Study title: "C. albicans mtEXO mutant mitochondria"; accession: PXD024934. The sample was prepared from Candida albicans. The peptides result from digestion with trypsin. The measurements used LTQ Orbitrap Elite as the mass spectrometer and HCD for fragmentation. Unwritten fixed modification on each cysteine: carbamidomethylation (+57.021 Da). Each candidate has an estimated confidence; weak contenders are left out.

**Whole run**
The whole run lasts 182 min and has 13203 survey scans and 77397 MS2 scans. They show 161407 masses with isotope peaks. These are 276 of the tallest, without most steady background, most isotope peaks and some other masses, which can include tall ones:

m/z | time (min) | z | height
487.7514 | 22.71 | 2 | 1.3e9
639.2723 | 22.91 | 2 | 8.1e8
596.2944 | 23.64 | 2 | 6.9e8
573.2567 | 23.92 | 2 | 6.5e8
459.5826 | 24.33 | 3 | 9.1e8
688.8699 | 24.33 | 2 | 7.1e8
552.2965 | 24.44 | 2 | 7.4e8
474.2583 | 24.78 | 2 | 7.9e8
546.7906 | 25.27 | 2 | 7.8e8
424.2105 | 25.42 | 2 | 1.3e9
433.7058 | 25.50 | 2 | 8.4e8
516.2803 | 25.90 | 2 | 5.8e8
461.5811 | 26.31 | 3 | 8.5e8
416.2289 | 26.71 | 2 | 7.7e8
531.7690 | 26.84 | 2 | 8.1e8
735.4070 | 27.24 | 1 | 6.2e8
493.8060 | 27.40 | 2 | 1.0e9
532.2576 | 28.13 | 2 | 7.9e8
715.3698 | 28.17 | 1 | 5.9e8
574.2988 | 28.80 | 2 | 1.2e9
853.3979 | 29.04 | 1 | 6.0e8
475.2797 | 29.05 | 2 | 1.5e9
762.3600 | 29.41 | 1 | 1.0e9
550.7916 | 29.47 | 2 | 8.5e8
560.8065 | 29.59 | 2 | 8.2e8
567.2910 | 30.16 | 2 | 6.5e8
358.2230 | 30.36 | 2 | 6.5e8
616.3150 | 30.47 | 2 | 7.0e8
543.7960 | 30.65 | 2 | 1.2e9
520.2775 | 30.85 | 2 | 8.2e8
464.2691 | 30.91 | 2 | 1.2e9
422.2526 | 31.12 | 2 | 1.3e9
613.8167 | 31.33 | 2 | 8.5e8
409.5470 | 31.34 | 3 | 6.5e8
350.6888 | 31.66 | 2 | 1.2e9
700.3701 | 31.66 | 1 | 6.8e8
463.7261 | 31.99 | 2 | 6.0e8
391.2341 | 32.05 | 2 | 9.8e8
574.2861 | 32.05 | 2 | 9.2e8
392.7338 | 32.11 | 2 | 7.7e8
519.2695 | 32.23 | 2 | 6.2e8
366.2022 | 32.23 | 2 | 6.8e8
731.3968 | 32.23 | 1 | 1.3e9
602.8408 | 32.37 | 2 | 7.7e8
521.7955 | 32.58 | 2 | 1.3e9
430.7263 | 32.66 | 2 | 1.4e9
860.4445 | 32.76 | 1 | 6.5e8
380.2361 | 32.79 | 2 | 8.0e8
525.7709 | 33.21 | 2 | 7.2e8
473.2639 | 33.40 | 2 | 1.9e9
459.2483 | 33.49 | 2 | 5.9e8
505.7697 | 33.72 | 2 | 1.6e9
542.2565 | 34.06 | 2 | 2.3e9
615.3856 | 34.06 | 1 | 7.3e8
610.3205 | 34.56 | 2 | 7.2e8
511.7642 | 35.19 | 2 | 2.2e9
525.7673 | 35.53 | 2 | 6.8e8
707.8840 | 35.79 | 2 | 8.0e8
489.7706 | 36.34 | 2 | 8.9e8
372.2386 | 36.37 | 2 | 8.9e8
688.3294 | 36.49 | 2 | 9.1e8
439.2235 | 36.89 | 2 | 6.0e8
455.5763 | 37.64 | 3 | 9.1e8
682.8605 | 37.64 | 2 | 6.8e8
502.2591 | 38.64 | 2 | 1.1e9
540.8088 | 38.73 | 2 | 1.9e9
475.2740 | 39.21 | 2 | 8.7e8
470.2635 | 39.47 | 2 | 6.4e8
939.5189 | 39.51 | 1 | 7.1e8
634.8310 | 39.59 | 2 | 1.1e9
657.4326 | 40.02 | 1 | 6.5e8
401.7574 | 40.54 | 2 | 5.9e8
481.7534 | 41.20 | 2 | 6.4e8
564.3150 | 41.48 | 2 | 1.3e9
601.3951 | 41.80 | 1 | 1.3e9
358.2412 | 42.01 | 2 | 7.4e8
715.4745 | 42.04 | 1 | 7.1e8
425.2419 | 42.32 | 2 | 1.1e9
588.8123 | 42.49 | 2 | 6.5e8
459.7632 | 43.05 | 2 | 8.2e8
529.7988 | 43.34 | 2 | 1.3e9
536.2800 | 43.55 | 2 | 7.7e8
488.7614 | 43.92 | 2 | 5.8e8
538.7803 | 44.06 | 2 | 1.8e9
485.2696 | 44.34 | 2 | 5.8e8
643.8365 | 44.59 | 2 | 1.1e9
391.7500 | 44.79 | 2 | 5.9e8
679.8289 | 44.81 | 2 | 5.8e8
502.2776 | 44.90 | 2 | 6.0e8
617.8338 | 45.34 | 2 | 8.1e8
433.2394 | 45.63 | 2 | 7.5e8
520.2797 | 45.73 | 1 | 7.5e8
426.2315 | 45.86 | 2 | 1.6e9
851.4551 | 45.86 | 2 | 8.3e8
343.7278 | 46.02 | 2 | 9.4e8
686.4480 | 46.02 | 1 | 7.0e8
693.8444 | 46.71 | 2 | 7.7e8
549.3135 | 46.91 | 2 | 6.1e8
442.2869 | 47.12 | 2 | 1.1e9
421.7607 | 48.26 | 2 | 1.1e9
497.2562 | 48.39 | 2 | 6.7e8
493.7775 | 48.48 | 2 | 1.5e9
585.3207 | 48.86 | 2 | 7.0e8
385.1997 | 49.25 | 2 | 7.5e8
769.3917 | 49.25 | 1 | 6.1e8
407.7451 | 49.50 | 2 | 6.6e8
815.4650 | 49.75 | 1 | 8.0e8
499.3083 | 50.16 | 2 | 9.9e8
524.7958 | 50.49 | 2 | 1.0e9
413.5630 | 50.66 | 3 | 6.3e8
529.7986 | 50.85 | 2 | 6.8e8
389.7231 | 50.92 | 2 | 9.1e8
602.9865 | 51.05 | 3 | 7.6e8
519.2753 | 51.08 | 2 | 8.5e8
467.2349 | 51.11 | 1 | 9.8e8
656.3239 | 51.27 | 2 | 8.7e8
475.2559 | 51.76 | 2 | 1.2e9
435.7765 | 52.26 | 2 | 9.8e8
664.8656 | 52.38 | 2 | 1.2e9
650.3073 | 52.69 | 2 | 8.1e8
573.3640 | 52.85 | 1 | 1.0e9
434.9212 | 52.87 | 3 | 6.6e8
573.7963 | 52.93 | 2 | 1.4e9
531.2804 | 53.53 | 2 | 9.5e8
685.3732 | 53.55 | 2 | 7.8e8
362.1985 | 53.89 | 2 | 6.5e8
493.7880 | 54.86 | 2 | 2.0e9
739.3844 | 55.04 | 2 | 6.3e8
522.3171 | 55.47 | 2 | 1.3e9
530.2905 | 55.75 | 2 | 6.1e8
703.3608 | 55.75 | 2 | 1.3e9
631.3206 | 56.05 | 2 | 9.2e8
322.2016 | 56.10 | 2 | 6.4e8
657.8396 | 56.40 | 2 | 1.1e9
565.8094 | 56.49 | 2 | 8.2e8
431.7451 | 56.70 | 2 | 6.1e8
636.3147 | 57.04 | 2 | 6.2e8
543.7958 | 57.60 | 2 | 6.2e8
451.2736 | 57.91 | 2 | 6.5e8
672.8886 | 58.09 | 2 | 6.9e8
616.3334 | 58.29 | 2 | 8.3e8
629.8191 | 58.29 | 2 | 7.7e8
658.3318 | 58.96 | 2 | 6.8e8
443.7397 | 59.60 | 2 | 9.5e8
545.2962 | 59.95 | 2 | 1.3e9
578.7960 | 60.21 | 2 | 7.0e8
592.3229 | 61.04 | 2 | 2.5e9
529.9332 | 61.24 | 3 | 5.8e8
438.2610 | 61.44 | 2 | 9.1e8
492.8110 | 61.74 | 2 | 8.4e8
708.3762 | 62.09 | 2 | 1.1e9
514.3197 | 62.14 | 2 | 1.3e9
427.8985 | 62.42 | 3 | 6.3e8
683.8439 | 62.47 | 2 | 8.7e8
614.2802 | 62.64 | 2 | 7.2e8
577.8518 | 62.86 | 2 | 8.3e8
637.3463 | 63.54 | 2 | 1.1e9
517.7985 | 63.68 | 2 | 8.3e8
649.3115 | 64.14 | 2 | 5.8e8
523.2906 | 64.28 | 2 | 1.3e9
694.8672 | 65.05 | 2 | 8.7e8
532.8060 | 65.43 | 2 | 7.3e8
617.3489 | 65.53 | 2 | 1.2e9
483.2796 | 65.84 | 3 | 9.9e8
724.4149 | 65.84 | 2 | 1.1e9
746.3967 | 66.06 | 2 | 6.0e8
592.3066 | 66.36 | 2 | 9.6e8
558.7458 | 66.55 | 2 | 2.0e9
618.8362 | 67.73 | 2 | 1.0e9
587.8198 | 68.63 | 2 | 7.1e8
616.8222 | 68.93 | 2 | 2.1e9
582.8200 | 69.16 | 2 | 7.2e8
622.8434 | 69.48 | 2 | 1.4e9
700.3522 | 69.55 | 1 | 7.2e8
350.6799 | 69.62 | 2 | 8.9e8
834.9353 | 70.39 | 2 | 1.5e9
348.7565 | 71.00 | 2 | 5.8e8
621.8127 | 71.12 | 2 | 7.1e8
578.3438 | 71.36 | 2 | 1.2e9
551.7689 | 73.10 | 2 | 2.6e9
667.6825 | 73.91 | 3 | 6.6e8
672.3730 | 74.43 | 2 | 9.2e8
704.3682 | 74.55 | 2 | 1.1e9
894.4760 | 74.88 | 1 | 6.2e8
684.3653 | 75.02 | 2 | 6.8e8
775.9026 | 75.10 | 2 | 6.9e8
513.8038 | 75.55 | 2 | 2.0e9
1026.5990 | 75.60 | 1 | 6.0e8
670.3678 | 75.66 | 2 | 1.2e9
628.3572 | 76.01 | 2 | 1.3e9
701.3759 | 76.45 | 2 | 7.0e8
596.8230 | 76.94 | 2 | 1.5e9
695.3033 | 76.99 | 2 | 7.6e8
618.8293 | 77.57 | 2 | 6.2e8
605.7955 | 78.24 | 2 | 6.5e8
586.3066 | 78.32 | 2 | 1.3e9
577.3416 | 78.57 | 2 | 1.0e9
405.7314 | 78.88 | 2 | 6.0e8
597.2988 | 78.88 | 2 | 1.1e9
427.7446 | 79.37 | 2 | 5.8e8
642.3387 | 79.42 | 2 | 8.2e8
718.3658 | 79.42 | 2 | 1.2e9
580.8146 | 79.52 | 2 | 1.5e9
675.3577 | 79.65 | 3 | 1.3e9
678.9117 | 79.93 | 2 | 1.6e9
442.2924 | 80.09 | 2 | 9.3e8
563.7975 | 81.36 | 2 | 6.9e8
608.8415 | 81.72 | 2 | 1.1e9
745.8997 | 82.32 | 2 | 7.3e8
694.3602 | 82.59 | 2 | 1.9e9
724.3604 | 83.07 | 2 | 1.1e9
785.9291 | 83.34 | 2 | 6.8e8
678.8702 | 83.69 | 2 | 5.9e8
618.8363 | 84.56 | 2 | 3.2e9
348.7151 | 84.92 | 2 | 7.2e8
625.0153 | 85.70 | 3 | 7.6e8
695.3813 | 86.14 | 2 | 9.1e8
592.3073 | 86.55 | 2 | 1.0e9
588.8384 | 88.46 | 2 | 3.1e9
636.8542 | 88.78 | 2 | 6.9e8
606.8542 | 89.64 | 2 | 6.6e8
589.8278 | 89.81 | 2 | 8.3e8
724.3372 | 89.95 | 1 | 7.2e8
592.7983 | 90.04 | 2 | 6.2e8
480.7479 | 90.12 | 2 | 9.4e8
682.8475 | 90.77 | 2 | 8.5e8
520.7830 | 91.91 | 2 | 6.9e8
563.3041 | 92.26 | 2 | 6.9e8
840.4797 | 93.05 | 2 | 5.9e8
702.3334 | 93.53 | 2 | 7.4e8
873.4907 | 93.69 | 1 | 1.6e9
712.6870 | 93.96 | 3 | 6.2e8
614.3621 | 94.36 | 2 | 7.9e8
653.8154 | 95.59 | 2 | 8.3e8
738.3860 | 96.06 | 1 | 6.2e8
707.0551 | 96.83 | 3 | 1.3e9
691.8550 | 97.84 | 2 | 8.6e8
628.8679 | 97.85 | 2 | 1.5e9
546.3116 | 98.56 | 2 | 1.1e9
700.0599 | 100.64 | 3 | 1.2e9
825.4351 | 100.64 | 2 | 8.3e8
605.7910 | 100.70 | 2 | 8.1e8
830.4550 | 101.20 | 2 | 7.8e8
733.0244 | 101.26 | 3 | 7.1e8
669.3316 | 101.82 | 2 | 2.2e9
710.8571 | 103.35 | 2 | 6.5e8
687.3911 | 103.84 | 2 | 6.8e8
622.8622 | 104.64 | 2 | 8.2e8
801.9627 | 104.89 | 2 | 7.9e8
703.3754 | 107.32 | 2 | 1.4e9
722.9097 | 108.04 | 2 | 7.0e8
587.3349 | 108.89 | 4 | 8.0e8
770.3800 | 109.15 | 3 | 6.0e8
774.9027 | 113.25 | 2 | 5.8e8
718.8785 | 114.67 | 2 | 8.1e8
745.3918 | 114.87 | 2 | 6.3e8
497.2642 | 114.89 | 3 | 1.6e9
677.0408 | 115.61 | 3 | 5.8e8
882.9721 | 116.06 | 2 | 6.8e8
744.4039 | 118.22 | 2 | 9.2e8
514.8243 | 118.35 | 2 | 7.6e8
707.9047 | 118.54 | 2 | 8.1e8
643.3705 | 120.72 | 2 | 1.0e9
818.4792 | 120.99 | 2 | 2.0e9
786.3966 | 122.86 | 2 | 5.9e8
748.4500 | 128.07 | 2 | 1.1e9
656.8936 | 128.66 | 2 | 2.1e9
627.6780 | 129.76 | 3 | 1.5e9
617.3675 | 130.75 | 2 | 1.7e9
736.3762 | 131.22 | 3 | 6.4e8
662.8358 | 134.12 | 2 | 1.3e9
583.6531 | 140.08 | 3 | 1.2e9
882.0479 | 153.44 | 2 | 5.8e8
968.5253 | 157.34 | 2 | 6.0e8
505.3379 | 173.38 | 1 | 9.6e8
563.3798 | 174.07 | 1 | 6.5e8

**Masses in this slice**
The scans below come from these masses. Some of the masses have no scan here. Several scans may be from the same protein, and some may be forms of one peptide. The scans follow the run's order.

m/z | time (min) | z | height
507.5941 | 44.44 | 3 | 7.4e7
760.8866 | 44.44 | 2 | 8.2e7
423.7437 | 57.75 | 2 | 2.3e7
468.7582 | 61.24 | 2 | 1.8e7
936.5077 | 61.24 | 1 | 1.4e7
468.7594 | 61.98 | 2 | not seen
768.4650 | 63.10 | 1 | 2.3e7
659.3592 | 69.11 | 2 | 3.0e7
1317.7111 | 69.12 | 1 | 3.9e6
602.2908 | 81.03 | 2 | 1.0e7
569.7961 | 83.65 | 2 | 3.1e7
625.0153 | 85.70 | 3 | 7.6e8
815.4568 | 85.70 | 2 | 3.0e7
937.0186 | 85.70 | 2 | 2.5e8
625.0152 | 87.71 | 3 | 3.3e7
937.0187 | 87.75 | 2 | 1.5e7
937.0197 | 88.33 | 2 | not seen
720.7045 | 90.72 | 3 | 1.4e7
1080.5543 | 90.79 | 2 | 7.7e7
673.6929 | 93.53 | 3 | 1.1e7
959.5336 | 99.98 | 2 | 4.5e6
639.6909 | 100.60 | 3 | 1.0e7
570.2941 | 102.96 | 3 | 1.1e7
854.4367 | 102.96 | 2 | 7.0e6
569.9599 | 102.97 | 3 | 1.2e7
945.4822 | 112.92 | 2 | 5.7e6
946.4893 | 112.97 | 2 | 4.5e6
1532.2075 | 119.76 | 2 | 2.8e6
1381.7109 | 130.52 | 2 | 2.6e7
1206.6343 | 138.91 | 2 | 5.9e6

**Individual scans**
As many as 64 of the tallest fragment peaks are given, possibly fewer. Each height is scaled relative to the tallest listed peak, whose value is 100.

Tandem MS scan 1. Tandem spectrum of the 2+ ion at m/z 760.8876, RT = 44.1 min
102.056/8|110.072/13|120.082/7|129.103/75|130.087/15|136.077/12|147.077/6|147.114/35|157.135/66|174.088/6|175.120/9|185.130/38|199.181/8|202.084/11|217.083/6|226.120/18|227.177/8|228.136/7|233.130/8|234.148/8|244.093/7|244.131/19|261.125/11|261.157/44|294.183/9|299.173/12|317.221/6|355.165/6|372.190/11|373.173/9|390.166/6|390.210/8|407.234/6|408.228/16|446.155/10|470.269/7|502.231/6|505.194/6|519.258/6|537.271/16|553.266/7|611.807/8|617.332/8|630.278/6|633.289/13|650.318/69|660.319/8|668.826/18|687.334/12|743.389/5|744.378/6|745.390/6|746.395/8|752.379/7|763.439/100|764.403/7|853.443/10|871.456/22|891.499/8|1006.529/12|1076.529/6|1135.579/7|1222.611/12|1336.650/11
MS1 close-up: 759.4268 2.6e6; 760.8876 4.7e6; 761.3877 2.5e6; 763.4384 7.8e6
Assigned peaks:
* 147.114 = y1 +K
* 261.157 = y2 +N
* 553.266 = y4 +YE
* 650.318 = y5 +P
* 891.499 = y7 +KL
* 1006.529 = y8 +D
* 1135.579 = y9 +E
* 1222.611 = y10 +S
* 611.807 = y10^2
* 1336.650 = y11 +N
* 668.826 = y11^2
* 185.130 = b2 +AL
* 299.173 = b3 +N
* 630.278 = b6 +SED
* 871.456 = b8 +KL
* 129.103 = y1-H2O
* 130.087 = y1-NH3
* 244.131 = y2-NH3
* 372.190 = y3-H2O
* 373.173 = y3-NH3
* 633.289 = y5-NH3
* 745.390 = y6-H2O
* 660.319 = y11-NH3^2
* 853.443 = b8-H2O
* 157.135 = a2
* 752.379 = parent-NH3^2
* 174.088 = internal NS-CO
* 202.084 = internal NS
* 217.083 = internal SE
* 228.136 = internal LN
* 233.130 = internal PY-CO
* 244.093 = internal EN
* 261.125 = internal PY
* 390.166 = internal PYE
* 446.155 = internal NSED
* 102.056 = immonium E
* 136.077 = immonium Y
Top candidate: ALNSEDKLPYENK (0.99)
Source protein: Non-histone chromosomal protein 6 (NHP6, Q9UVL1)

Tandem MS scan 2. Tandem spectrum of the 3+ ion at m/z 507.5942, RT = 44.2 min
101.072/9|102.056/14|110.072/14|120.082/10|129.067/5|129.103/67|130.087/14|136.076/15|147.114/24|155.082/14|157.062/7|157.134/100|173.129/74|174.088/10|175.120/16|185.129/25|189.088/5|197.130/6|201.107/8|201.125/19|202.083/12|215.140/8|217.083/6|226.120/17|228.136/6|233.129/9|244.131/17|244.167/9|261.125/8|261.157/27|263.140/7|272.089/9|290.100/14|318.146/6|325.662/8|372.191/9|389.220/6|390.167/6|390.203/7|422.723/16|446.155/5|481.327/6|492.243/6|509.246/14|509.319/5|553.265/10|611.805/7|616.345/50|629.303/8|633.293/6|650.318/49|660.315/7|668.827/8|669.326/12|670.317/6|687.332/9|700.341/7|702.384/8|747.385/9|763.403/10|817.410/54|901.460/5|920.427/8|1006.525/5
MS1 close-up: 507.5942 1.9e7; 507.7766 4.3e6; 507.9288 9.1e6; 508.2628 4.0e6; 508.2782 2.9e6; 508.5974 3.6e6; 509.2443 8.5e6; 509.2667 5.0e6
Same neutral mass as scan 1, in a different charge state and at about the same time. Recurring here: scan 1's b2, y1, y2, y4, y5, y8, y10^2 and y11^2.
Assigned peaks:
* 147.114 = y1 +K
* 261.157 = y2 +N
* 390.203 = y3 +E
* 553.265 = y4 +Y
* 650.318 = y5 +P
* 325.662 = y5^2
* 763.403 = y6 +L
* 1006.525 = y8 +DK
* 611.805 = y10^2 +SE
* 668.827 = y11^2 +N
* 185.129 = b2 +AL
* 129.103 = y1-H2O
* 130.087 = y1-NH3
* 244.131 = y2-NH3
* 372.191 = y3-H2O
* 633.293 = y5-NH3
* 660.315 = y11-NH3^2
* 157.134 = a2
* 390.167 = internal PYE
* 446.155 = internal NSED
* 102.056 = immonium E
* 136.076 = immonium Y
* 669.326 = y11^2+i
Top candidate: ALNSEDKLPYENK (0.99)
Source protein: Non-histone chromosomal protein 6 (NHP6, Q9UVL1)

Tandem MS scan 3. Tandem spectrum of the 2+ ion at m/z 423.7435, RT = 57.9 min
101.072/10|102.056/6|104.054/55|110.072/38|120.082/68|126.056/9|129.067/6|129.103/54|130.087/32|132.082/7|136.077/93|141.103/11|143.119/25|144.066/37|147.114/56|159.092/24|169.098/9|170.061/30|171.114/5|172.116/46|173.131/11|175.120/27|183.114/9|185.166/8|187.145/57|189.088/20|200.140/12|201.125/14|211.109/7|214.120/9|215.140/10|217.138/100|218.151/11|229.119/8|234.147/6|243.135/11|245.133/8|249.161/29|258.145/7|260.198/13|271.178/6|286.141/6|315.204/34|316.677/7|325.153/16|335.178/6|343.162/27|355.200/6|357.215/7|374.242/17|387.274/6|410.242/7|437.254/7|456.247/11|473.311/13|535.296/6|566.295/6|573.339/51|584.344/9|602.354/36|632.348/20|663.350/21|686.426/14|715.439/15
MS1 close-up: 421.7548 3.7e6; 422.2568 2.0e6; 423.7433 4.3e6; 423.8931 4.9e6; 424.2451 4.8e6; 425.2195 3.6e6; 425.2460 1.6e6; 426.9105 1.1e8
Assigned peaks:
* 147.114 = y1 +K
* 260.198 = y2 +I
* 374.242 = y3 +N
* 473.311 = y4 +V
* 602.354 = y5 +E
* 715.439 = y6 +I
* 245.133 = b2 +MI
* 129.103 = y1-H2O
* 130.087 = y1-NH3
* 357.215 = y3-NH3
* 584.344 = y5-H2O
* 217.138 = a2
* 325.153 = internal EVN-H2O
* 343.162 = internal EVN
* 456.247 = internal IEVN
* 102.056 = immonium E
* 104.054 = immonium M
Top candidate: MIEVNIK (0.99)
Source protein: Type II HSP40 co-chaperone (SIS1, Q59V92)

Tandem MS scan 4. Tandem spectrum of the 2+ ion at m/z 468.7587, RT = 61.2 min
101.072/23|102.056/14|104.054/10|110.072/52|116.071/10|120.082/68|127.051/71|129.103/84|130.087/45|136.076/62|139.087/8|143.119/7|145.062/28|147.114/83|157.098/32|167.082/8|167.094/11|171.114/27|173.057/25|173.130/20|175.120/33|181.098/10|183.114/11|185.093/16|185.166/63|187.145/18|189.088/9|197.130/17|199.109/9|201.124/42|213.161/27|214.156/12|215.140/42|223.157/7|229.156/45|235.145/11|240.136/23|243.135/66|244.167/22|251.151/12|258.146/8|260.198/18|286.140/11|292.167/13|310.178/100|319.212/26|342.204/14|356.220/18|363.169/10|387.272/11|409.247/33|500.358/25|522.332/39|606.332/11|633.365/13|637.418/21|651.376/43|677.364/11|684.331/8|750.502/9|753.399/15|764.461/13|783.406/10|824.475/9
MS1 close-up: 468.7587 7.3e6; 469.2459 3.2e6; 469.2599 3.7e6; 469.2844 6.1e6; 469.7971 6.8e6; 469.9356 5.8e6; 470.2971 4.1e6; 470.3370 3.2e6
Assigned peaks:
* 147.114 = y1 +K
* 310.178 = y2 +Y
* 409.247 = y3 +V
* 522.332 = y4 +I
* 651.376 = y5 +E
* 764.461 = y6 +L
* 173.057 = b2 +GD
* 286.140 = b3 +L
* 129.103 = y1-H2O
* 130.087 = y1-NH3
* 292.167 = y2-H2O
* 633.365 = y5-H2O
* 145.062 = a2
* 258.146 = a3
* 342.204 = internal EIV
* 356.220 = internal LEI
* 102.056 = immonium E
* 136.076 = immonium Y
Top candidate: GDLEIVYK (0.99)
Source protein: Type II HSP40 co-chaperone (SIS1, Q59V92)

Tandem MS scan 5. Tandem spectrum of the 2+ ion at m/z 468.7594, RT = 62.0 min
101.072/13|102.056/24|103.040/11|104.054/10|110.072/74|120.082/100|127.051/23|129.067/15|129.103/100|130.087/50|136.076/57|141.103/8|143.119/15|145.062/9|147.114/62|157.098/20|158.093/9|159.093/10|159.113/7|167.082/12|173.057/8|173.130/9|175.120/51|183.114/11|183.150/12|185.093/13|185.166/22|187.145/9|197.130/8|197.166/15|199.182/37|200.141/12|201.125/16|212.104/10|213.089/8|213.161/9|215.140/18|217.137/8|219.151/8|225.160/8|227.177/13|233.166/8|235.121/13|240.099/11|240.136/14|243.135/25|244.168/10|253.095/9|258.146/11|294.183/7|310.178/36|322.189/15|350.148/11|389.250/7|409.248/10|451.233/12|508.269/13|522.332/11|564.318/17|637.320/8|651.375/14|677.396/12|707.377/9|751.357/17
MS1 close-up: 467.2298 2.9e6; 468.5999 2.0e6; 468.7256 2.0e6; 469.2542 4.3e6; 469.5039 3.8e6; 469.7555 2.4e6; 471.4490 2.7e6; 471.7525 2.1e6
The same precursor as scan 4. Shared peaks include scan 4's b2, y1, y2, y3, y4 and y5.
Assigned peaks:
* 147.114 = y1 +K
* 310.178 = y2 +Y
* 409.248 = y3 +V
* 522.332 = y4 +I
* 651.375 = y5 +E
* 173.057 = b2 +GD
* 129.103 = y1-H2O
* 130.087 = y1-NH3
* 145.062 = a2
* 258.146 = a3
* 102.056 = immonium E
* 136.076 = immonium Y
Top candidate: GDLEIVYK (0.99)
Source protein: Type II HSP40 co-chaperone (SIS1, Q59V92)

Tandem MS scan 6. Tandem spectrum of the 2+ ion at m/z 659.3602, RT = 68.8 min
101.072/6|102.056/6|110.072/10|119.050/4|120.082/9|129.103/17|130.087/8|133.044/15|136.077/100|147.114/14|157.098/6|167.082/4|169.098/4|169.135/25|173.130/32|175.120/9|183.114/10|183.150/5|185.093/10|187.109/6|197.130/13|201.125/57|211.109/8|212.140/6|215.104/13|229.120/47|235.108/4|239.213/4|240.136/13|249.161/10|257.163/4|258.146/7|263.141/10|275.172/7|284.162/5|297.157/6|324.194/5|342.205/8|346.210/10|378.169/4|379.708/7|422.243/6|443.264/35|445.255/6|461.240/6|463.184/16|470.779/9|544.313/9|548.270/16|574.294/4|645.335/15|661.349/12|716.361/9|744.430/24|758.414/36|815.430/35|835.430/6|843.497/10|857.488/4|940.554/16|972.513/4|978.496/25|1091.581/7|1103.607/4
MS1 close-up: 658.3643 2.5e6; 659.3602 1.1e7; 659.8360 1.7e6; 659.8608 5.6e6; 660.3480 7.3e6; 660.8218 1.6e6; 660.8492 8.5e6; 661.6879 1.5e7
Assigned peaks:
* 147.114 = y1 +K
* 275.172 = y2 +Q
* 346.210 = y3 +A
* 443.264 = y4 +P
* 544.313 = y5 +T
* 744.430 = y7 +SL
* 843.497 = y8 +V
* 940.554 = y9 +P
* 470.779 = y9^2
* 1103.607 = y10 +Y
* 215.104 = b2 +VD
* 378.169 = b3 +Y
* 574.294 = b5 +PV
* 972.513 = b9
* 129.103 = y1-H2O
* 130.087 = y1-NH3
* 257.163 = y2-H2O
* 258.146 = y2-NH3
* 187.109 = a2
* 284.162 = internal PVS
* 297.157 = internal PAQ
* 101.072 = immonium Q
* 136.077 = immonium Y
Top candidate: VDYPVSLTPAQK (0.99)
Source protein: Type II HSP40 co-chaperone (SIS1, Q59V92)
Probably mixed in: EVIYGPLSDAQK (2+, m/z 660.35): b2 229.120, b3 342.205, y4 461.240, y5 548.270, y7 758.414, y8 815.430, y9 978.496, y10 1091.581

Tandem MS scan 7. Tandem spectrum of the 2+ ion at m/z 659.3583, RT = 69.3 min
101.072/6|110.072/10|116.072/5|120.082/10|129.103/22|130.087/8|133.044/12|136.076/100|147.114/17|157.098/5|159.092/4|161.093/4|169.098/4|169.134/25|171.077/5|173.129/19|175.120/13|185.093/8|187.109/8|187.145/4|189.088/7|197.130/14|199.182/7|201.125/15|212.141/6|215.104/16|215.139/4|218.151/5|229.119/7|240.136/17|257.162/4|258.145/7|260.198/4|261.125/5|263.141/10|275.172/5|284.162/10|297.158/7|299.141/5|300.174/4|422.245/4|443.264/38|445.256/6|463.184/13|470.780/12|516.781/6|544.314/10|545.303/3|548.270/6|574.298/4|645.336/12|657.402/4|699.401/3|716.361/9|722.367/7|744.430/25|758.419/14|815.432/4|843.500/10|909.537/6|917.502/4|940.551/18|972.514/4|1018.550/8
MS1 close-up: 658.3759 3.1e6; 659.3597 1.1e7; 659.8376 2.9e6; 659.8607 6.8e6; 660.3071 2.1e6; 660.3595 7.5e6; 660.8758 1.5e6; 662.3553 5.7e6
Same precursor as scan 6. Recurring here: that scan's y1, y2, y4, y5, y7, y8, y9 and y9^2.
Assigned peaks:
* 147.114 = y1 +K
* 275.172 = y2 +Q
* 443.264 = y4 +PA
* 544.314 = y5 +T
* 657.402 = y6 +L
* 744.430 = y7 +S
* 843.500 = y8 +V
* 940.551 = y9 +P
* 470.780 = y9^2
* 215.104 = b2 +VD
* 972.514 = b9
* 129.103 = y1-H2O
* 130.087 = y1-NH3
* 257.162 = y2-H2O
* 258.145 = y2-NH3
* 187.109 = a2
* 169.098 = internal PA
* 169.134 = internal PV-CO
* 173.129 = internal SL-CO
* 187.145 = internal LT-CO
* 197.130 = internal PV
* 201.125 = internal SL
* 215.139 = internal LT
* 261.125 = internal YP
* 284.162 = internal PVS
* 297.158 = internal PAQ
* 101.072 = immonium Q
* 136.076 = immonium Y
Top candidate: VDYPVSLTPAQK (0.99)
Source protein: Type II HSP40 co-chaperone (SIS1, Q59V92)

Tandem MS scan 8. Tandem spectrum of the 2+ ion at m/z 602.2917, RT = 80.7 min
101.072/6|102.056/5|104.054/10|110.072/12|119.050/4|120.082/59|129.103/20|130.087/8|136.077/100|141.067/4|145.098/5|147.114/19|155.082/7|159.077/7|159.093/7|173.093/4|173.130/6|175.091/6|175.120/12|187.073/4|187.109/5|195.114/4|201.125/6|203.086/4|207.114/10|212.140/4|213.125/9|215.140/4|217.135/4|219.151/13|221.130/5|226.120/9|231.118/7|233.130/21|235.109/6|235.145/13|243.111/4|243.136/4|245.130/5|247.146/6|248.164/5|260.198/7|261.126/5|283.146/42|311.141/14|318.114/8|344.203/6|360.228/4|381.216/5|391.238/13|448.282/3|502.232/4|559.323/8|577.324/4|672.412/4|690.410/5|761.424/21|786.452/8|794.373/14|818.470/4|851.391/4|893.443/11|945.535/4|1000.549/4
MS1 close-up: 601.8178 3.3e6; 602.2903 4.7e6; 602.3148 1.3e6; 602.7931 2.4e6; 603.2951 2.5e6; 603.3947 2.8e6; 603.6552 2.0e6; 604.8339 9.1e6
Assigned peaks:
* 147.114 = y1 +K
* 360.228 = y3 +NV
* 794.373 = y7
* 893.443 = y8 +V
* 311.141 = b2 +YF
* 129.103 = y1-H2O
* 130.087 = y1-NH3
* 283.146 = a2
* 219.151 = internal FV-CO
* 247.146 = internal FV
* 120.082 = immonium F
* 136.077 = immonium Y
Top candidate: YFVGFDDNVK (0.90)
Source protein: Small heat shock protein 21 (HSP21, Q5AHH4)
Probably mixed in: MADVNIALAER (2+, m/z 601.82): y1 175.120, b2 203.086, b3 318.114, y5 559.323, y6 672.412, y7 786.452, y9 1000.549

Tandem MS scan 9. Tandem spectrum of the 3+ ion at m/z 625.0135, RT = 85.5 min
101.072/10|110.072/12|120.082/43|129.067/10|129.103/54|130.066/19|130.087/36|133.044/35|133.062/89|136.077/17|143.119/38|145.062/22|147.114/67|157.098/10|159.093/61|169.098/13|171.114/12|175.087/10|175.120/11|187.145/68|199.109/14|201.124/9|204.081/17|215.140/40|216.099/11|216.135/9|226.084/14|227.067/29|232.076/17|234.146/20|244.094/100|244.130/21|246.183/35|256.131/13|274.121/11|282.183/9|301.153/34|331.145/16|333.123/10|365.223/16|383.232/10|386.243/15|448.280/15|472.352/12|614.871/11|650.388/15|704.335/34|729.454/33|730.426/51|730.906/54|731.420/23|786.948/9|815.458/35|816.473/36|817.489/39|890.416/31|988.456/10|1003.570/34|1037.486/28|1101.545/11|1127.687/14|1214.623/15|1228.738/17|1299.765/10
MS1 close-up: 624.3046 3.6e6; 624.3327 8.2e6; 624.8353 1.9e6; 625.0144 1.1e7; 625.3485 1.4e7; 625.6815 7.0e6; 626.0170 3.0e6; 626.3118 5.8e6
Assigned peaks:
* 147.114 = y1 +K
* 246.183 = y2 +V
* 472.352 = y4 +LL
* 1127.687 = y10
* 1228.738 = y11 +T
* 614.871 = y11^2
* 1299.765 = y12 +A
* 650.388 = y12^2
* 786.948 = y14^2 +IC
* 815.458 = y15^2 +G
* 145.062 = b2 +SG
* 244.130 = b3 +V
* 301.153 = b4 +G
* 129.103 = y1-H2O
* 130.087 = y1-NH3
* 216.135 = a3
* 331.145 = internal GIC
* 333.123 = internal CAT
* 133.044 = immonium C(cam)
Top candidate: SGVGICATSVTRPDLLVK (0.99)
Source protein: V-type proton ATPase proteolipid subunit (CUP5, A0A1D8PK00)

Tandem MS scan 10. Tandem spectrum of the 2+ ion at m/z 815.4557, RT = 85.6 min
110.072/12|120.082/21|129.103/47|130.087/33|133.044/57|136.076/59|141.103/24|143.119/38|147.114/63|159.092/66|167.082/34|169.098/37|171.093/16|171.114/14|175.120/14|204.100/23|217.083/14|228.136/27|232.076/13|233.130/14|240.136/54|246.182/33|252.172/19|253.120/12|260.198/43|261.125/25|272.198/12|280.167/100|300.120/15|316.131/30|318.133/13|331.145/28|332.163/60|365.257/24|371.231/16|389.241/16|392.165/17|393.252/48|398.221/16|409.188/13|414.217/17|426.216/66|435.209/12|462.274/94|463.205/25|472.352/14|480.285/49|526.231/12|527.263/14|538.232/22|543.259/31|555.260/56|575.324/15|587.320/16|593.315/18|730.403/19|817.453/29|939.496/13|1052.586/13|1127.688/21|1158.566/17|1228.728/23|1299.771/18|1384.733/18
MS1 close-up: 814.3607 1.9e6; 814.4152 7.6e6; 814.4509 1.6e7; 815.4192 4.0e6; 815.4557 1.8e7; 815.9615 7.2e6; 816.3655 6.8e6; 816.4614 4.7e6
Compared with scan 9, this peptide measures about 243.12 Da lighter. The two peak together, so the shorter may have broken off the longer in the ion source. Recurring here: scan 9's y1, y2, y4, y10, y11 and y12.
Assigned peaks:
* 147.114 = y1 +K
* 246.182 = y2 +V
* 472.352 = y4 +LL
* 1127.688 = y10
* 1228.728 = y11 +T
* 1299.771 = y12 +A
* 730.403 = y13^2 +C
* 171.114 = b2 +GI
* 331.145 = b3 +C
* 1158.566 = b11
* 1384.733 = b13 +LL
* 129.103 = y1-H2O
* 130.087 = y1-NH3
* 143.119 = a2
* 133.044 = immonium C(cam)
Top candidate: GICATSVTRPDLLVK (0.99)
Source protein: V-type proton ATPase proteolipid subunit (CUP5, A0A1D8PK00)

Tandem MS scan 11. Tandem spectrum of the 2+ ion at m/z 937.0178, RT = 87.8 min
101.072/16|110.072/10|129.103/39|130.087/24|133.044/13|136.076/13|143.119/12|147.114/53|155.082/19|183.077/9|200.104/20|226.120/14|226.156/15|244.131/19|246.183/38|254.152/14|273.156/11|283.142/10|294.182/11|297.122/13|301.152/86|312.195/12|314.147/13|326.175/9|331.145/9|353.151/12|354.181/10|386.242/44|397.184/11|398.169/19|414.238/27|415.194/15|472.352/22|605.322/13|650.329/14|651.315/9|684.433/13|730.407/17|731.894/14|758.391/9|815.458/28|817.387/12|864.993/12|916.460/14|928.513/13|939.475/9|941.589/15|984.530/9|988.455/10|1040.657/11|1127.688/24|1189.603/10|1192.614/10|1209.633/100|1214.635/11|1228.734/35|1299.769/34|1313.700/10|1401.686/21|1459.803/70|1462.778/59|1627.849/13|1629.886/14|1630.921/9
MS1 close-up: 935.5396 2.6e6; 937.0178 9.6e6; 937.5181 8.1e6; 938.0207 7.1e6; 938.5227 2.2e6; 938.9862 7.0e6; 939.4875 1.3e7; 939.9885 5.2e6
Same neutral mass as scan 9, at another charge, but 2 min later. Shared peaks include scan 9's b4, y1, y2, y4, y10, y11, y12 and y15^2.
Assigned peaks:
* 147.114 = y1 +K
* 246.183 = y2 +V
* 472.352 = y4 +LL
* 684.433 = y6 +PD
* 941.589 = y8 +TR
* 1040.657 = y9 +V
* 1127.688 = y10 +S
* 1228.734 = y11 +T
* 1299.769 = y12 +A
* 1459.803 = y13 +C
* 730.407 = y13^2
* 815.458 = y15^2 +GI
* 864.993 = y16^2 +V
* 244.131 = b3 +SGV
* 301.152 = b4 +G
* 414.238 = b5 +I
* 1189.603 = b12
* 1401.686 = b14 +PD
* 1627.849 = b16 +LL
* 129.103 = y1-H2O
* 130.087 = y1-NH3
* 226.120 = b3-H2O
* 283.142 = b4-H2O
* 273.156 = a4
* 386.242 = a5
* 928.513 = parent-NH3^2
* 326.175 = internal PDL
* 331.145 = internal GIC
* 133.044 = immonium C(cam)
Top candidate: SGVGICATSVTRPDLLVK (0.99)
Source protein: V-type proton ATPase proteolipid subunit (CUP5, A0A1D8PK00)

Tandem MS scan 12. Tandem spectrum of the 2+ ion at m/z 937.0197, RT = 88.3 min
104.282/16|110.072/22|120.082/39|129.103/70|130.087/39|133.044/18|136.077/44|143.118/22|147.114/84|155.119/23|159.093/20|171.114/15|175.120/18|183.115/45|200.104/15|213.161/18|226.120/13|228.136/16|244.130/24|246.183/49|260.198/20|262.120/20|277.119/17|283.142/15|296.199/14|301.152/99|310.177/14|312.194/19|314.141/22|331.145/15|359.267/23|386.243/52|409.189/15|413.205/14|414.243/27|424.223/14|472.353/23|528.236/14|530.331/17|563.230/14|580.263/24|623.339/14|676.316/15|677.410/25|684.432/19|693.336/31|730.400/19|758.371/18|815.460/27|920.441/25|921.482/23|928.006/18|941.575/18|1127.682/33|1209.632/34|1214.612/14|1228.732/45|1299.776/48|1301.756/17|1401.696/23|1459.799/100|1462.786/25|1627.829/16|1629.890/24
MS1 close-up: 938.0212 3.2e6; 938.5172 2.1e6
Same precursor as scan 11. Recurring here: that scan's y6, y8, y10, y11, y12, y13, y13^2 and y15^2.
Assigned peaks:
* 147.114 = y1 +K
* 246.183 = y2 +V
* 359.267 = y3 +L
* 472.353 = y4 +L
* 684.432 = y6 +PD
* 941.575 = y8 +TR
* 1127.682 = y10 +SV
* 1228.732 = y11 +T
* 1299.776 = y12 +A
* 1459.799 = y13 +C
* 730.400 = y13^2
* 1629.890 = y15 +GI
* 815.460 = y15^2
* 244.130 = b3 +SGV
* 301.152 = b4 +G
* 414.243 = b5 +I
* 1401.696 = b14
* 129.103 = y1-H2O
* 130.087 = y1-NH3
* 226.120 = b3-H2O
* 283.142 = b4-H2O
* 386.243 = a5
* 928.006 = parent-H2O^2
* 143.118 = internal GI-CO
* 171.114 = internal GI
* 213.161 = internal LV
* 331.145 = internal GIC
* 133.044 = immonium C(cam)
Top candidate: SGVGICATSVTRPDLLVK (0.99)
Source protein: V-type proton ATPase proteolipid subunit (CUP5, A0A1D8PK00)

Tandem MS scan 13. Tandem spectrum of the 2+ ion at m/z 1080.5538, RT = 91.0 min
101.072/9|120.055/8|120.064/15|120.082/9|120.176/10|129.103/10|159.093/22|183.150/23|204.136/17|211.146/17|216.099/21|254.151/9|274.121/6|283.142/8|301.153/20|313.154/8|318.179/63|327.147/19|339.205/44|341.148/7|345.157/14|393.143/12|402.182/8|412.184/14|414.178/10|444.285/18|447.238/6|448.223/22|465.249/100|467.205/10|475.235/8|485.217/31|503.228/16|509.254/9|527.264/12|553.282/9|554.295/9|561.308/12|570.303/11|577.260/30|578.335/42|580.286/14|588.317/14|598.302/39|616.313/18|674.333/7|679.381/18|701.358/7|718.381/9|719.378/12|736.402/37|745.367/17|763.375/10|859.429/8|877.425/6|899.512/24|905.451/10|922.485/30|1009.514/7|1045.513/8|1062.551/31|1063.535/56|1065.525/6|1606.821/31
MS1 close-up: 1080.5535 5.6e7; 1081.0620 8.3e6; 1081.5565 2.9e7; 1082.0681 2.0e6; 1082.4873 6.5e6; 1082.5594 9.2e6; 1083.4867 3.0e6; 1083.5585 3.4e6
Assigned peaks:
* 444.285 = y4
* 899.512 = y9
* 1062.551 = y10 +Y
* 1606.821 = y16
* 216.099 = b2 +SQ
* 313.154 = b3 +P
* 554.295 = b5 +IQ
* 129.103 = y1-H2O
* 859.429 = y17-NH3^2
* 101.072 = immonium Q
Top candidate: SQPIQPGTTSTYPGLGMPISK (0.90)
Source protein: Type II HSP40 co-chaperone (SIS1, Q59V92)

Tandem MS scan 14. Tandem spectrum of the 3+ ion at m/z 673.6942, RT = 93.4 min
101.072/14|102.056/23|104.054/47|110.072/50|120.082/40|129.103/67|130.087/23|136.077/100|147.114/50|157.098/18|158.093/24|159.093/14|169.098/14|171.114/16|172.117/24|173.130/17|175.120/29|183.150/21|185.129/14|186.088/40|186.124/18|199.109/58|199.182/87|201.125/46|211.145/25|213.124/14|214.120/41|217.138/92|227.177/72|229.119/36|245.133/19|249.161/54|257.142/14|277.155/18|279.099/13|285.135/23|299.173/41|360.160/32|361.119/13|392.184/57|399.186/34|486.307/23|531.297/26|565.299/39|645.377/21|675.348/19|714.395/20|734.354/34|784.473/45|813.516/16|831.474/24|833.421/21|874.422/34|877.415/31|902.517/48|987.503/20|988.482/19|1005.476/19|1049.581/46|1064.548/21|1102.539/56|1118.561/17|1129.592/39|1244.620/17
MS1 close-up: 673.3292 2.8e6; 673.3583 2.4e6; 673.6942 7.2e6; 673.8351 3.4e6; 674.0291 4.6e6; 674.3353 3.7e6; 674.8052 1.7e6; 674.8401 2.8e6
Assigned peaks:
* 147.114 = y1 +K
* 1129.592 = y10
* 565.299 = y10^2
* 1244.620 = y11 +D
* 277.155 = b2 +LY
* 392.184 = b3 +D
* 129.103 = y1-H2O
* 130.087 = y1-NH3
* 249.161 = a2
* 101.072 = immonium Q
* 102.056 = immonium E
* 136.077 = immonium Y
Top candidate: LYDLLGVDPSANDQEIKK isolated at M+1 (0.85); alternatively something else (0.15)
Source protein: Type II HSP40 co-chaperone (SIS1, Q59V92)

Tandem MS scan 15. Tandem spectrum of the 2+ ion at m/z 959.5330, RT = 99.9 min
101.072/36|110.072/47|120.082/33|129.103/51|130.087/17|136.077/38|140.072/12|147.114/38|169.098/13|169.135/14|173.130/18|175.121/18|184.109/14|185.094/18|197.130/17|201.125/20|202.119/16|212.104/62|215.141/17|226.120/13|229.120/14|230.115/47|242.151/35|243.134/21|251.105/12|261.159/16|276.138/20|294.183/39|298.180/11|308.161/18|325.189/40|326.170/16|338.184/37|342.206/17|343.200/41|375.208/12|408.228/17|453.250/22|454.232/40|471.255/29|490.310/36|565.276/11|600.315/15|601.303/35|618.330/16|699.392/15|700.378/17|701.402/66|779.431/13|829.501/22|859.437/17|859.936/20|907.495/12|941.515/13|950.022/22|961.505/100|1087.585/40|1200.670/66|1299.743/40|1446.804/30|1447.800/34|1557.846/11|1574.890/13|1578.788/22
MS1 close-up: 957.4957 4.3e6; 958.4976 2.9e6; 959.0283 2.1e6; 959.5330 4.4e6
Assigned peaks:
* 147.114 = y1 +K
* 294.183 = y2 +F
* 490.310 = y4 +PV
* 701.402 = y6 +PN
* 829.501 = y7 +K
* 1087.585 = y9 +EE
* 1200.670 = y10 +I
* 1299.743 = y11 +V
* 1446.804 = y12 +F
* 230.115 = b2 +QT
* 343.200 = b3 +I
* 471.255 = b4 +Q
* 618.330 = b5 +F
* 129.103 = y1-H2O
* 130.087 = y1-NH3
* 1557.846 = y13-NH3
* 779.431 = y13-NH3^2
* 212.104 = b2-H2O
* 325.189 = b3-H2O
* 326.170 = b3-NH3
* 453.250 = b4-H2O
* 454.232 = b4-NH3
* 600.315 = b5-H2O
* 601.303 = b5-NH3
* 699.392 = b6-H2O
* 941.515 = b8-H2O
* 101.072 = a1
* 202.119 = a2
* 950.022 = parent-H2O^2
* 169.135 = internal PV-CO
* 197.130 = internal PV
* 215.141 = internal TI
* 242.151 = internal IQ
* 243.134 = internal IE
* 276.138 = internal QF
* 342.206 = internal VIE
* 408.228 = internal PNPV
* 120.082 = immonium F
* 1447.800 = y12+i
Top candidate: QTIQFVIEEKPNPVFK isolated at M+1 (0.99)
Source protein: Type II HSP40 co-chaperone (SIS1, Q59V92)

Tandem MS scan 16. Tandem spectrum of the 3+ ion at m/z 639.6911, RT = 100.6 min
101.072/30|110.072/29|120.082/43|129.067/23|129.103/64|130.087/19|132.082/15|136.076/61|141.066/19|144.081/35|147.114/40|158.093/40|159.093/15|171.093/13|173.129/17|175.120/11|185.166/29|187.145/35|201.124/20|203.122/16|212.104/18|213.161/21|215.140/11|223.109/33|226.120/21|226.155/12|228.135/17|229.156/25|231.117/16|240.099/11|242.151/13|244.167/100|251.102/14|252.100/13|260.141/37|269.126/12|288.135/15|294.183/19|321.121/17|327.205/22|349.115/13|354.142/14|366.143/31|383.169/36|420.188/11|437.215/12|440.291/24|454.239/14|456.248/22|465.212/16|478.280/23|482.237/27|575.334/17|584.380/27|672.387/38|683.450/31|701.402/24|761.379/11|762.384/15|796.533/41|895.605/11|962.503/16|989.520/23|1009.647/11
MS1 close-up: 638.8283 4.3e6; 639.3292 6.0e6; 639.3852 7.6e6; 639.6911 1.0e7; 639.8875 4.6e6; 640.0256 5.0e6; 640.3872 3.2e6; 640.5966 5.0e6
Assigned peaks:
* 147.114 = y1 +K
* 294.183 = y2 +F
* 701.402 = y6
* 129.103 = y1-H2O
* 130.087 = y1-NH3
* 212.104 = b2-H2O
* 101.072 = a1
* 120.082 = immonium F
Top candidate: QTIQFVIEEKPNPVFK (0.60); alternatively something else (0.40)
Source protein: Type II HSP40 co-chaperone (SIS1, Q59V92), if the peptide is right

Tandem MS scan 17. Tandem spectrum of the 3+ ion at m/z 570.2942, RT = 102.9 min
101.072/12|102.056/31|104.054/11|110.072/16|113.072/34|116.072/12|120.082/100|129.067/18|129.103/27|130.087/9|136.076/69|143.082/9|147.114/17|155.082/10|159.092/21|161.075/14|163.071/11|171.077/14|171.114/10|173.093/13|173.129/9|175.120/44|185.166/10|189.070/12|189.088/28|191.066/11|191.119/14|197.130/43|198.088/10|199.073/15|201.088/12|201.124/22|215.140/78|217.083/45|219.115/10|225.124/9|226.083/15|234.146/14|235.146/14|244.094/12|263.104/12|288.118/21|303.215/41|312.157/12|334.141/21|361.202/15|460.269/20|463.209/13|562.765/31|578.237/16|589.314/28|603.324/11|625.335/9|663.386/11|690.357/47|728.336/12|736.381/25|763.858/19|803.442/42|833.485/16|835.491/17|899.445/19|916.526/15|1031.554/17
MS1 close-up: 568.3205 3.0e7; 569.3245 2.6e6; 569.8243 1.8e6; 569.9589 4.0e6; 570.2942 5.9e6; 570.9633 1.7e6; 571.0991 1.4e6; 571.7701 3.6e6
Assigned peaks:
* 175.120 = y1 +R
* 303.215 = y2 +K
* 603.324 = y5 +NAD
* 690.357 = y6 +S
* 803.442 = y7 +L
* 916.526 = y8 +I
* 1031.554 = y9 +D
* 625.335 = y11^2 +AF
* 225.124 = b2-H2O
* 312.157 = b3-H2O
* 102.056 = a1
* 215.140 = a2
* 334.141 = internal AFD
* 120.082 = immonium F
Top candidate: EISEAFDILSNADKR isolated at M+1 (0.99)
Source protein: Type II HSP40 co-chaperone (SIS1, Q59V92)

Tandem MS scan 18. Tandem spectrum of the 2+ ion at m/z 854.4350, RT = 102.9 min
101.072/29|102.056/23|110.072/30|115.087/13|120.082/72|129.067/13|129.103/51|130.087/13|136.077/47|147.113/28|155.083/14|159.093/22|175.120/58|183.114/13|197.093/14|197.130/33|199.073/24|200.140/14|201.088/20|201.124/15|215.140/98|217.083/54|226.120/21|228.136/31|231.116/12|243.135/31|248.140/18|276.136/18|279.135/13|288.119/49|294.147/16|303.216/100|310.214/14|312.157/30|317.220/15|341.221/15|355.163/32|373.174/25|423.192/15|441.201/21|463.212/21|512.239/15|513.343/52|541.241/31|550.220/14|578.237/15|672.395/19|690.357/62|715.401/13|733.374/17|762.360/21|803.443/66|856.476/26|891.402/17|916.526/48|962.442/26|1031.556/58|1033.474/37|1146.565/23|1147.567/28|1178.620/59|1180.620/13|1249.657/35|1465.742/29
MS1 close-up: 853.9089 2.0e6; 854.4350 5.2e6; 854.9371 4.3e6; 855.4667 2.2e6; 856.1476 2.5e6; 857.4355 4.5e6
Assigned peaks:
* 175.120 = y1 +R
* 303.216 = y2 +K
* 690.357 = y6
* 803.443 = y7 +L
* 916.526 = y8 +I
* 1031.556 = y9 +D
* 1178.620 = y10 +F
* 1249.657 = y11 +A
* 1465.742 = y13 +SE
* 733.374 = y13^2
* 243.135 = b2 +EI
* 312.157 = b3-H2O
* 441.201 = b4-H2O
* 512.239 = b5-H2O
* 102.056 = a1
* 215.140 = a2
* 183.114 = internal IS-H2O
* 199.073 = internal SE-H2O
* 201.088 = internal EA
* 201.124 = internal IS
* 217.083 = internal SE
* 288.119 = internal SEA
* 120.082 = immonium F
Top candidate: EISEAFDILSNADKR (0.99)
Source protein: Type II HSP40 co-chaperone (SIS1, Q59V92)

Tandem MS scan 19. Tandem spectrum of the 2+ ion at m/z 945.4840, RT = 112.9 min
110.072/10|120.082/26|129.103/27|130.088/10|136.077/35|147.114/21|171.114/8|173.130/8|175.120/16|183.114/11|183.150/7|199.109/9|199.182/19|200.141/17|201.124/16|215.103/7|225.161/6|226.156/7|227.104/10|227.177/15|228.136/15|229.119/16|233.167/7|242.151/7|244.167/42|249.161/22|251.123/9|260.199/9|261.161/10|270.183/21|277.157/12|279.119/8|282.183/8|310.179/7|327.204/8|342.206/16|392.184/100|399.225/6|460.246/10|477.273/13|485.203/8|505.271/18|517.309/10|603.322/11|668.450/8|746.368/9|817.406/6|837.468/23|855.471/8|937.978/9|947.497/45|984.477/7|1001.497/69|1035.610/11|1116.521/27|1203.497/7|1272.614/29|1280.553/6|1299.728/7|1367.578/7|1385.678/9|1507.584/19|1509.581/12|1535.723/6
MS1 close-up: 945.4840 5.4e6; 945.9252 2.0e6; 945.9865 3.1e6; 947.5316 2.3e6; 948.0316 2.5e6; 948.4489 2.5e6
Assigned peaks:
* 147.114 = y1 +K
* 260.199 = y2 +I
* 517.309 = y4 +QE
* 746.368 = y6 +ND
* 817.406 = y7 +A
* 1001.497 = y9 +PS
* 1116.521 = y10 +D
* 1272.614 = y12 +GV
* 1385.678 = y13 +L
* 277.157 = b2 +LY
* 392.184 = b3 +D
* 505.271 = b4 +L
* 129.103 = y1-H2O
* 130.088 = y1-NH3
* 984.477 = y9-NH3
* 249.161 = a2
* 477.273 = a4
* 270.183 = internal LGV
* 342.206 = internal DLL
* 399.225 = internal DLLG
* 485.203 = internal PSAND
* 136.077 = immonium Y
Top candidate: LYDLLGVDPSANDQEIK (0.99)
Source protein: Type II HSP40 co-chaperone (SIS1, Q59V92)

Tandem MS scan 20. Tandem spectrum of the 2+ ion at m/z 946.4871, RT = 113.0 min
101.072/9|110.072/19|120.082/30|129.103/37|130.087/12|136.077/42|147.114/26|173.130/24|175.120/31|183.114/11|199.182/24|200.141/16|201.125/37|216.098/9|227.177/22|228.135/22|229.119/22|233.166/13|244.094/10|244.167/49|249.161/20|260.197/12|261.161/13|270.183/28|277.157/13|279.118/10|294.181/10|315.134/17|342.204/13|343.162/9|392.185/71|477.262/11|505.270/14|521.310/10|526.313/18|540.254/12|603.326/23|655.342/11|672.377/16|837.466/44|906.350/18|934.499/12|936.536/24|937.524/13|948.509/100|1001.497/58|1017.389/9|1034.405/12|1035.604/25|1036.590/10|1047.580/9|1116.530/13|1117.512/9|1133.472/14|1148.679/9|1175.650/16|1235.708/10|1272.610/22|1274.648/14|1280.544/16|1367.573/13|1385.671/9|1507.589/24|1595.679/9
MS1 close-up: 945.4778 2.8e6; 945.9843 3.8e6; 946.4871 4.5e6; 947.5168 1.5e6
Assigned peaks:
* 147.114 = y1 +K
* 260.197 = y2 +I
* 1001.497 = y9
* 1116.530 = y10 +D
* 1272.610 = y12 +GV
* 277.157 = b2 +LY
* 392.185 = b3 +D
* 505.270 = b4 +L
* 129.103 = y1-H2O
* 130.087 = y1-NH3
* 249.161 = a2
* 270.183 = internal LGV
* 342.204 = internal DLL
* 101.072 = immonium Q
* 136.077 = immonium Y
Top candidate: LYDLLGVDPSANDQEIK isolated at M+2 (0.99)
Source protein: Type II HSP40 co-chaperone (SIS1, Q59V92)

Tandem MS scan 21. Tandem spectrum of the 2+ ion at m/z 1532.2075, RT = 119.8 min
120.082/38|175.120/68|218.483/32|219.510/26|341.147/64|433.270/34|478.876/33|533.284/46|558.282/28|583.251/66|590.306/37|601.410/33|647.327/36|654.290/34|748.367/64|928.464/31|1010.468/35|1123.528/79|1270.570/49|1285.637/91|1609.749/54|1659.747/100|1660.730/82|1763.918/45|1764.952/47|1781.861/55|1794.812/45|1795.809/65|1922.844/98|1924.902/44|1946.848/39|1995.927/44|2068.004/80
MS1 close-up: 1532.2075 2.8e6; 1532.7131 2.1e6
Assigned peaks:
* 175.120 = y1 +R
* 533.284 = y5
* 590.306 = y6 +G
* 647.327 = y7 +G
* 748.367 = y8 +T
* 1123.528 = y11 +NFN
* 1609.749 = y16
* 1794.812 = y19 +GGA
* 583.251 = b7
* 654.290 = b8 +A
* 1922.844 = b23-NH3
* 341.147 = internal PAGD
* 120.082 = immonium F
* 1795.809 = y19+i
Top candidate: GNAPAGDAGNPFAGAGGAGGPQFNFNTGGPGGFR isolated at M+1 (0.90)
Source protein: Type II HSP40 co-chaperone (SIS1, Q59V92)

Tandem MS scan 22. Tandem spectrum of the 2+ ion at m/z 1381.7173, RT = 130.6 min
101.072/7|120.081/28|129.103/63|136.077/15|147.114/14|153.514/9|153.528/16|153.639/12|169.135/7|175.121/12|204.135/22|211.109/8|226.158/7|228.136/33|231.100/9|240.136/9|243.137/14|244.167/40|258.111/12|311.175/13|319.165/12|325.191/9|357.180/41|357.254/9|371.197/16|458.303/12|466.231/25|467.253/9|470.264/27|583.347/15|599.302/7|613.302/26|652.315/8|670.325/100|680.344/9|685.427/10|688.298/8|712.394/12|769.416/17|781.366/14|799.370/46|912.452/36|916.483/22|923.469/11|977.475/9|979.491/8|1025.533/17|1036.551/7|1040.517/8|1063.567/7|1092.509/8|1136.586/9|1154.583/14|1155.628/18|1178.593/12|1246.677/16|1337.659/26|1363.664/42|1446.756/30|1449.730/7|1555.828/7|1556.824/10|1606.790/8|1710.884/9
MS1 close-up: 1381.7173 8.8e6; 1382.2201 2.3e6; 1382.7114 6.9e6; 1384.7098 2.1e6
Assigned peaks:
* 147.114 = y1 +K
* 244.167 = y2 +P
* 357.254 = y3 +L
* 458.303 = y4 +T
* 685.427 = y6 +QV
* 1155.628 = y11
* 1555.828 = y15
* 1178.593 = y22^2
* 977.475 = b8
* 1092.509 = b9 +D
* 1363.664 = b12 +ISA
* 129.103 = y1-H2O
* 226.158 = y2-H2O
* 769.416 = y15-H2O^2
* 311.175 = internal PVN
* 371.197 = internal AEIG
* 688.298 = internal PVNFDD
* 101.072 = immonium Q
* 120.081 = immonium F
* 1556.824 = y15+i
Top candidate: FEKPVNFDDISAEIGEQGVQVTLPK isolated at M+2 (0.90)
Source protein: Small heat shock protein 21 (HSP21, Q5AHH4)

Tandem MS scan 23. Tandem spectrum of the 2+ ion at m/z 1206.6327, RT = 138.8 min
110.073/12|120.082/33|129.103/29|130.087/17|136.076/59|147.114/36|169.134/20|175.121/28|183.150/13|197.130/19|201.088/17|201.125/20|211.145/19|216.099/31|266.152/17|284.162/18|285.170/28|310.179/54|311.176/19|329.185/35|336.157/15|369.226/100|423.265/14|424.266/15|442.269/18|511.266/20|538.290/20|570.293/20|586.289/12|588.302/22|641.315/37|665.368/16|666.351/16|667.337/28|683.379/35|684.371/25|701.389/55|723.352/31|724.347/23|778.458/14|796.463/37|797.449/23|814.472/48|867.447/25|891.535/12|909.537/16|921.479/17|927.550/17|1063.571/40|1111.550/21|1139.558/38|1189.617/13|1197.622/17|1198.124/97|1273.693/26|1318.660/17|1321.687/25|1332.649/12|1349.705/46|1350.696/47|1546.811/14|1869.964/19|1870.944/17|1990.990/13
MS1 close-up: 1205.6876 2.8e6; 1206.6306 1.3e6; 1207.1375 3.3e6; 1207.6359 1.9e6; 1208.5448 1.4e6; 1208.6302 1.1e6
Assigned peaks:
* 147.114 = y1 +K
* 310.179 = y2 +Y
* 423.265 = y3 +L
* 538.290 = y4 +D
* 667.337 = y5 +E
* 867.447 = y7 +SL
* 1063.571 = y9 +PV
* 1273.693 = y11 +PL
* 285.170 = b2 +QR
* 511.266 = b4 +PE
* 723.352 = b6 +PD
* 921.479 = b8 +VV
* 1139.558 = b10 +SM
* 570.293 = b10^2
* 1349.705 = b12 +PL
* 129.103 = y1-H2O
* 130.087 = y1-NH3
* 1332.649 = b12-NH3
* 666.351 = b12-H2O^2
* 1197.622 = parent-H2O^2
* 1198.124 = parent-NH3^2
* 266.152 = internal PVS-H2O
* 284.162 = internal PVS
* 641.315 = internal PVSLED
* 136.076 = immonium Y
Top candidate: QRPEPDVVSMPLPVSLEDLYK (0.99)
Source protein: Type II HSP40 co-chaperone (SIS1, Q59V92)

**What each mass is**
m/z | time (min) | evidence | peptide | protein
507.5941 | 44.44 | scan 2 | ALNSEDKLPYENK | NHP6
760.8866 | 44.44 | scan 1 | ALNSEDKLPYENK | NHP6
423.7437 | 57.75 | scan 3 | MIEVNIK | SIS1
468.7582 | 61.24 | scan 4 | GDLEIVYK | SIS1
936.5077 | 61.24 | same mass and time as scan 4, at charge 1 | GDLEIVYK | SIS1
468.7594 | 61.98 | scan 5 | GDLEIVYK | SIS1
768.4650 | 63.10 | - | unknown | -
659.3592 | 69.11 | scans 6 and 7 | VDYPVSLTPAQK | SIS1
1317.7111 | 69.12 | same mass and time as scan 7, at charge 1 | VDYPVSLTPAQK | SIS1
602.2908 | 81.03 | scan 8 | YFVGFDDNVK | HSP21
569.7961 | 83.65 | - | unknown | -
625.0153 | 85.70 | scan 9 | SGVGICATSVTRPDLLVK | CUP5
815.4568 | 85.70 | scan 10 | GICATSVTRPDLLVK | CUP5
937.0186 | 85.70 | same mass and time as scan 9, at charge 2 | SGVGICATSVTRPDLLVK | CUP5
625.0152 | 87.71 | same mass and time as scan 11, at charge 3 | SGVGICATSVTRPDLLVK | CUP5
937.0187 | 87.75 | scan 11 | SGVGICATSVTRPDLLVK | CUP5
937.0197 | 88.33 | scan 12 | SGVGICATSVTRPDLLVK | CUP5
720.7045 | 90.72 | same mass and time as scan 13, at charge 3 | SQPIQPGTTSTYPGLGMPISK | SIS1
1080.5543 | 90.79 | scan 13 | SQPIQPGTTSTYPGLGMPISK | SIS1
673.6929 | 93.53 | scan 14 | LYDLLGVDPSANDQEIKK isolated at M+1 | SIS1
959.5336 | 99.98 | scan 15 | QTIQFVIEEKPNPVFK isolated at M+1 | SIS1
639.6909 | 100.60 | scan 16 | QTIQFVIEEKPNPVFK (uncertain) | SIS1, if the peptide is right
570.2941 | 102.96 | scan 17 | EISEAFDILSNADKR isolated at M+1 | SIS1
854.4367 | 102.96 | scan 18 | EISEAFDILSNADKR | SIS1
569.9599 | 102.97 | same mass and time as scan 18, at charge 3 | EISEAFDILSNADKR | SIS1
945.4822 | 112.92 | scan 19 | LYDLLGVDPSANDQEIK | SIS1
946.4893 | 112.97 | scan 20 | LYDLLGVDPSANDQEIK isolated at M+2 | SIS1
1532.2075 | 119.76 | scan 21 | GNAPAGDAGNPFAGAGGAGGPQFNFNTGGPGGFR isolated at M+1 | SIS1
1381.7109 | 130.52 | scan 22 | FEKPVNFDDISAEIGEQGVQVTLPK isolated at M+2 | HSP21
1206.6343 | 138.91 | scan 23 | QRPEPDVVSMPLPVSLEDLYK | SIS1

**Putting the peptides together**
- Scans 3, 4, 5, 6, 7, 13, 14, 15, 17, 18, 19, 20, 21 and 23: 10 peptides of Type II HSP40 co-chaperone (SIS1, Q59V92). These scans cover residues 7-24, 47-61, 74-107, 166-186, 207-213, 238-253, 291-311 and 317-336 of its 343 residues. Scan 16 may belong here too.
- Scans 8 and 22: 2 peptides of Small heat shock protein 21 (HSP21, Q5AHH4). These scans cover residues 78-87 and 145-169 of its 189 residues.
- Scans 9, 10, 11 and 12: 2 peptides of V-type proton ATPase proteolipid subunit (CUP5, A0A1D8PK00). These scans cover residues 35-52 of its 160 residues.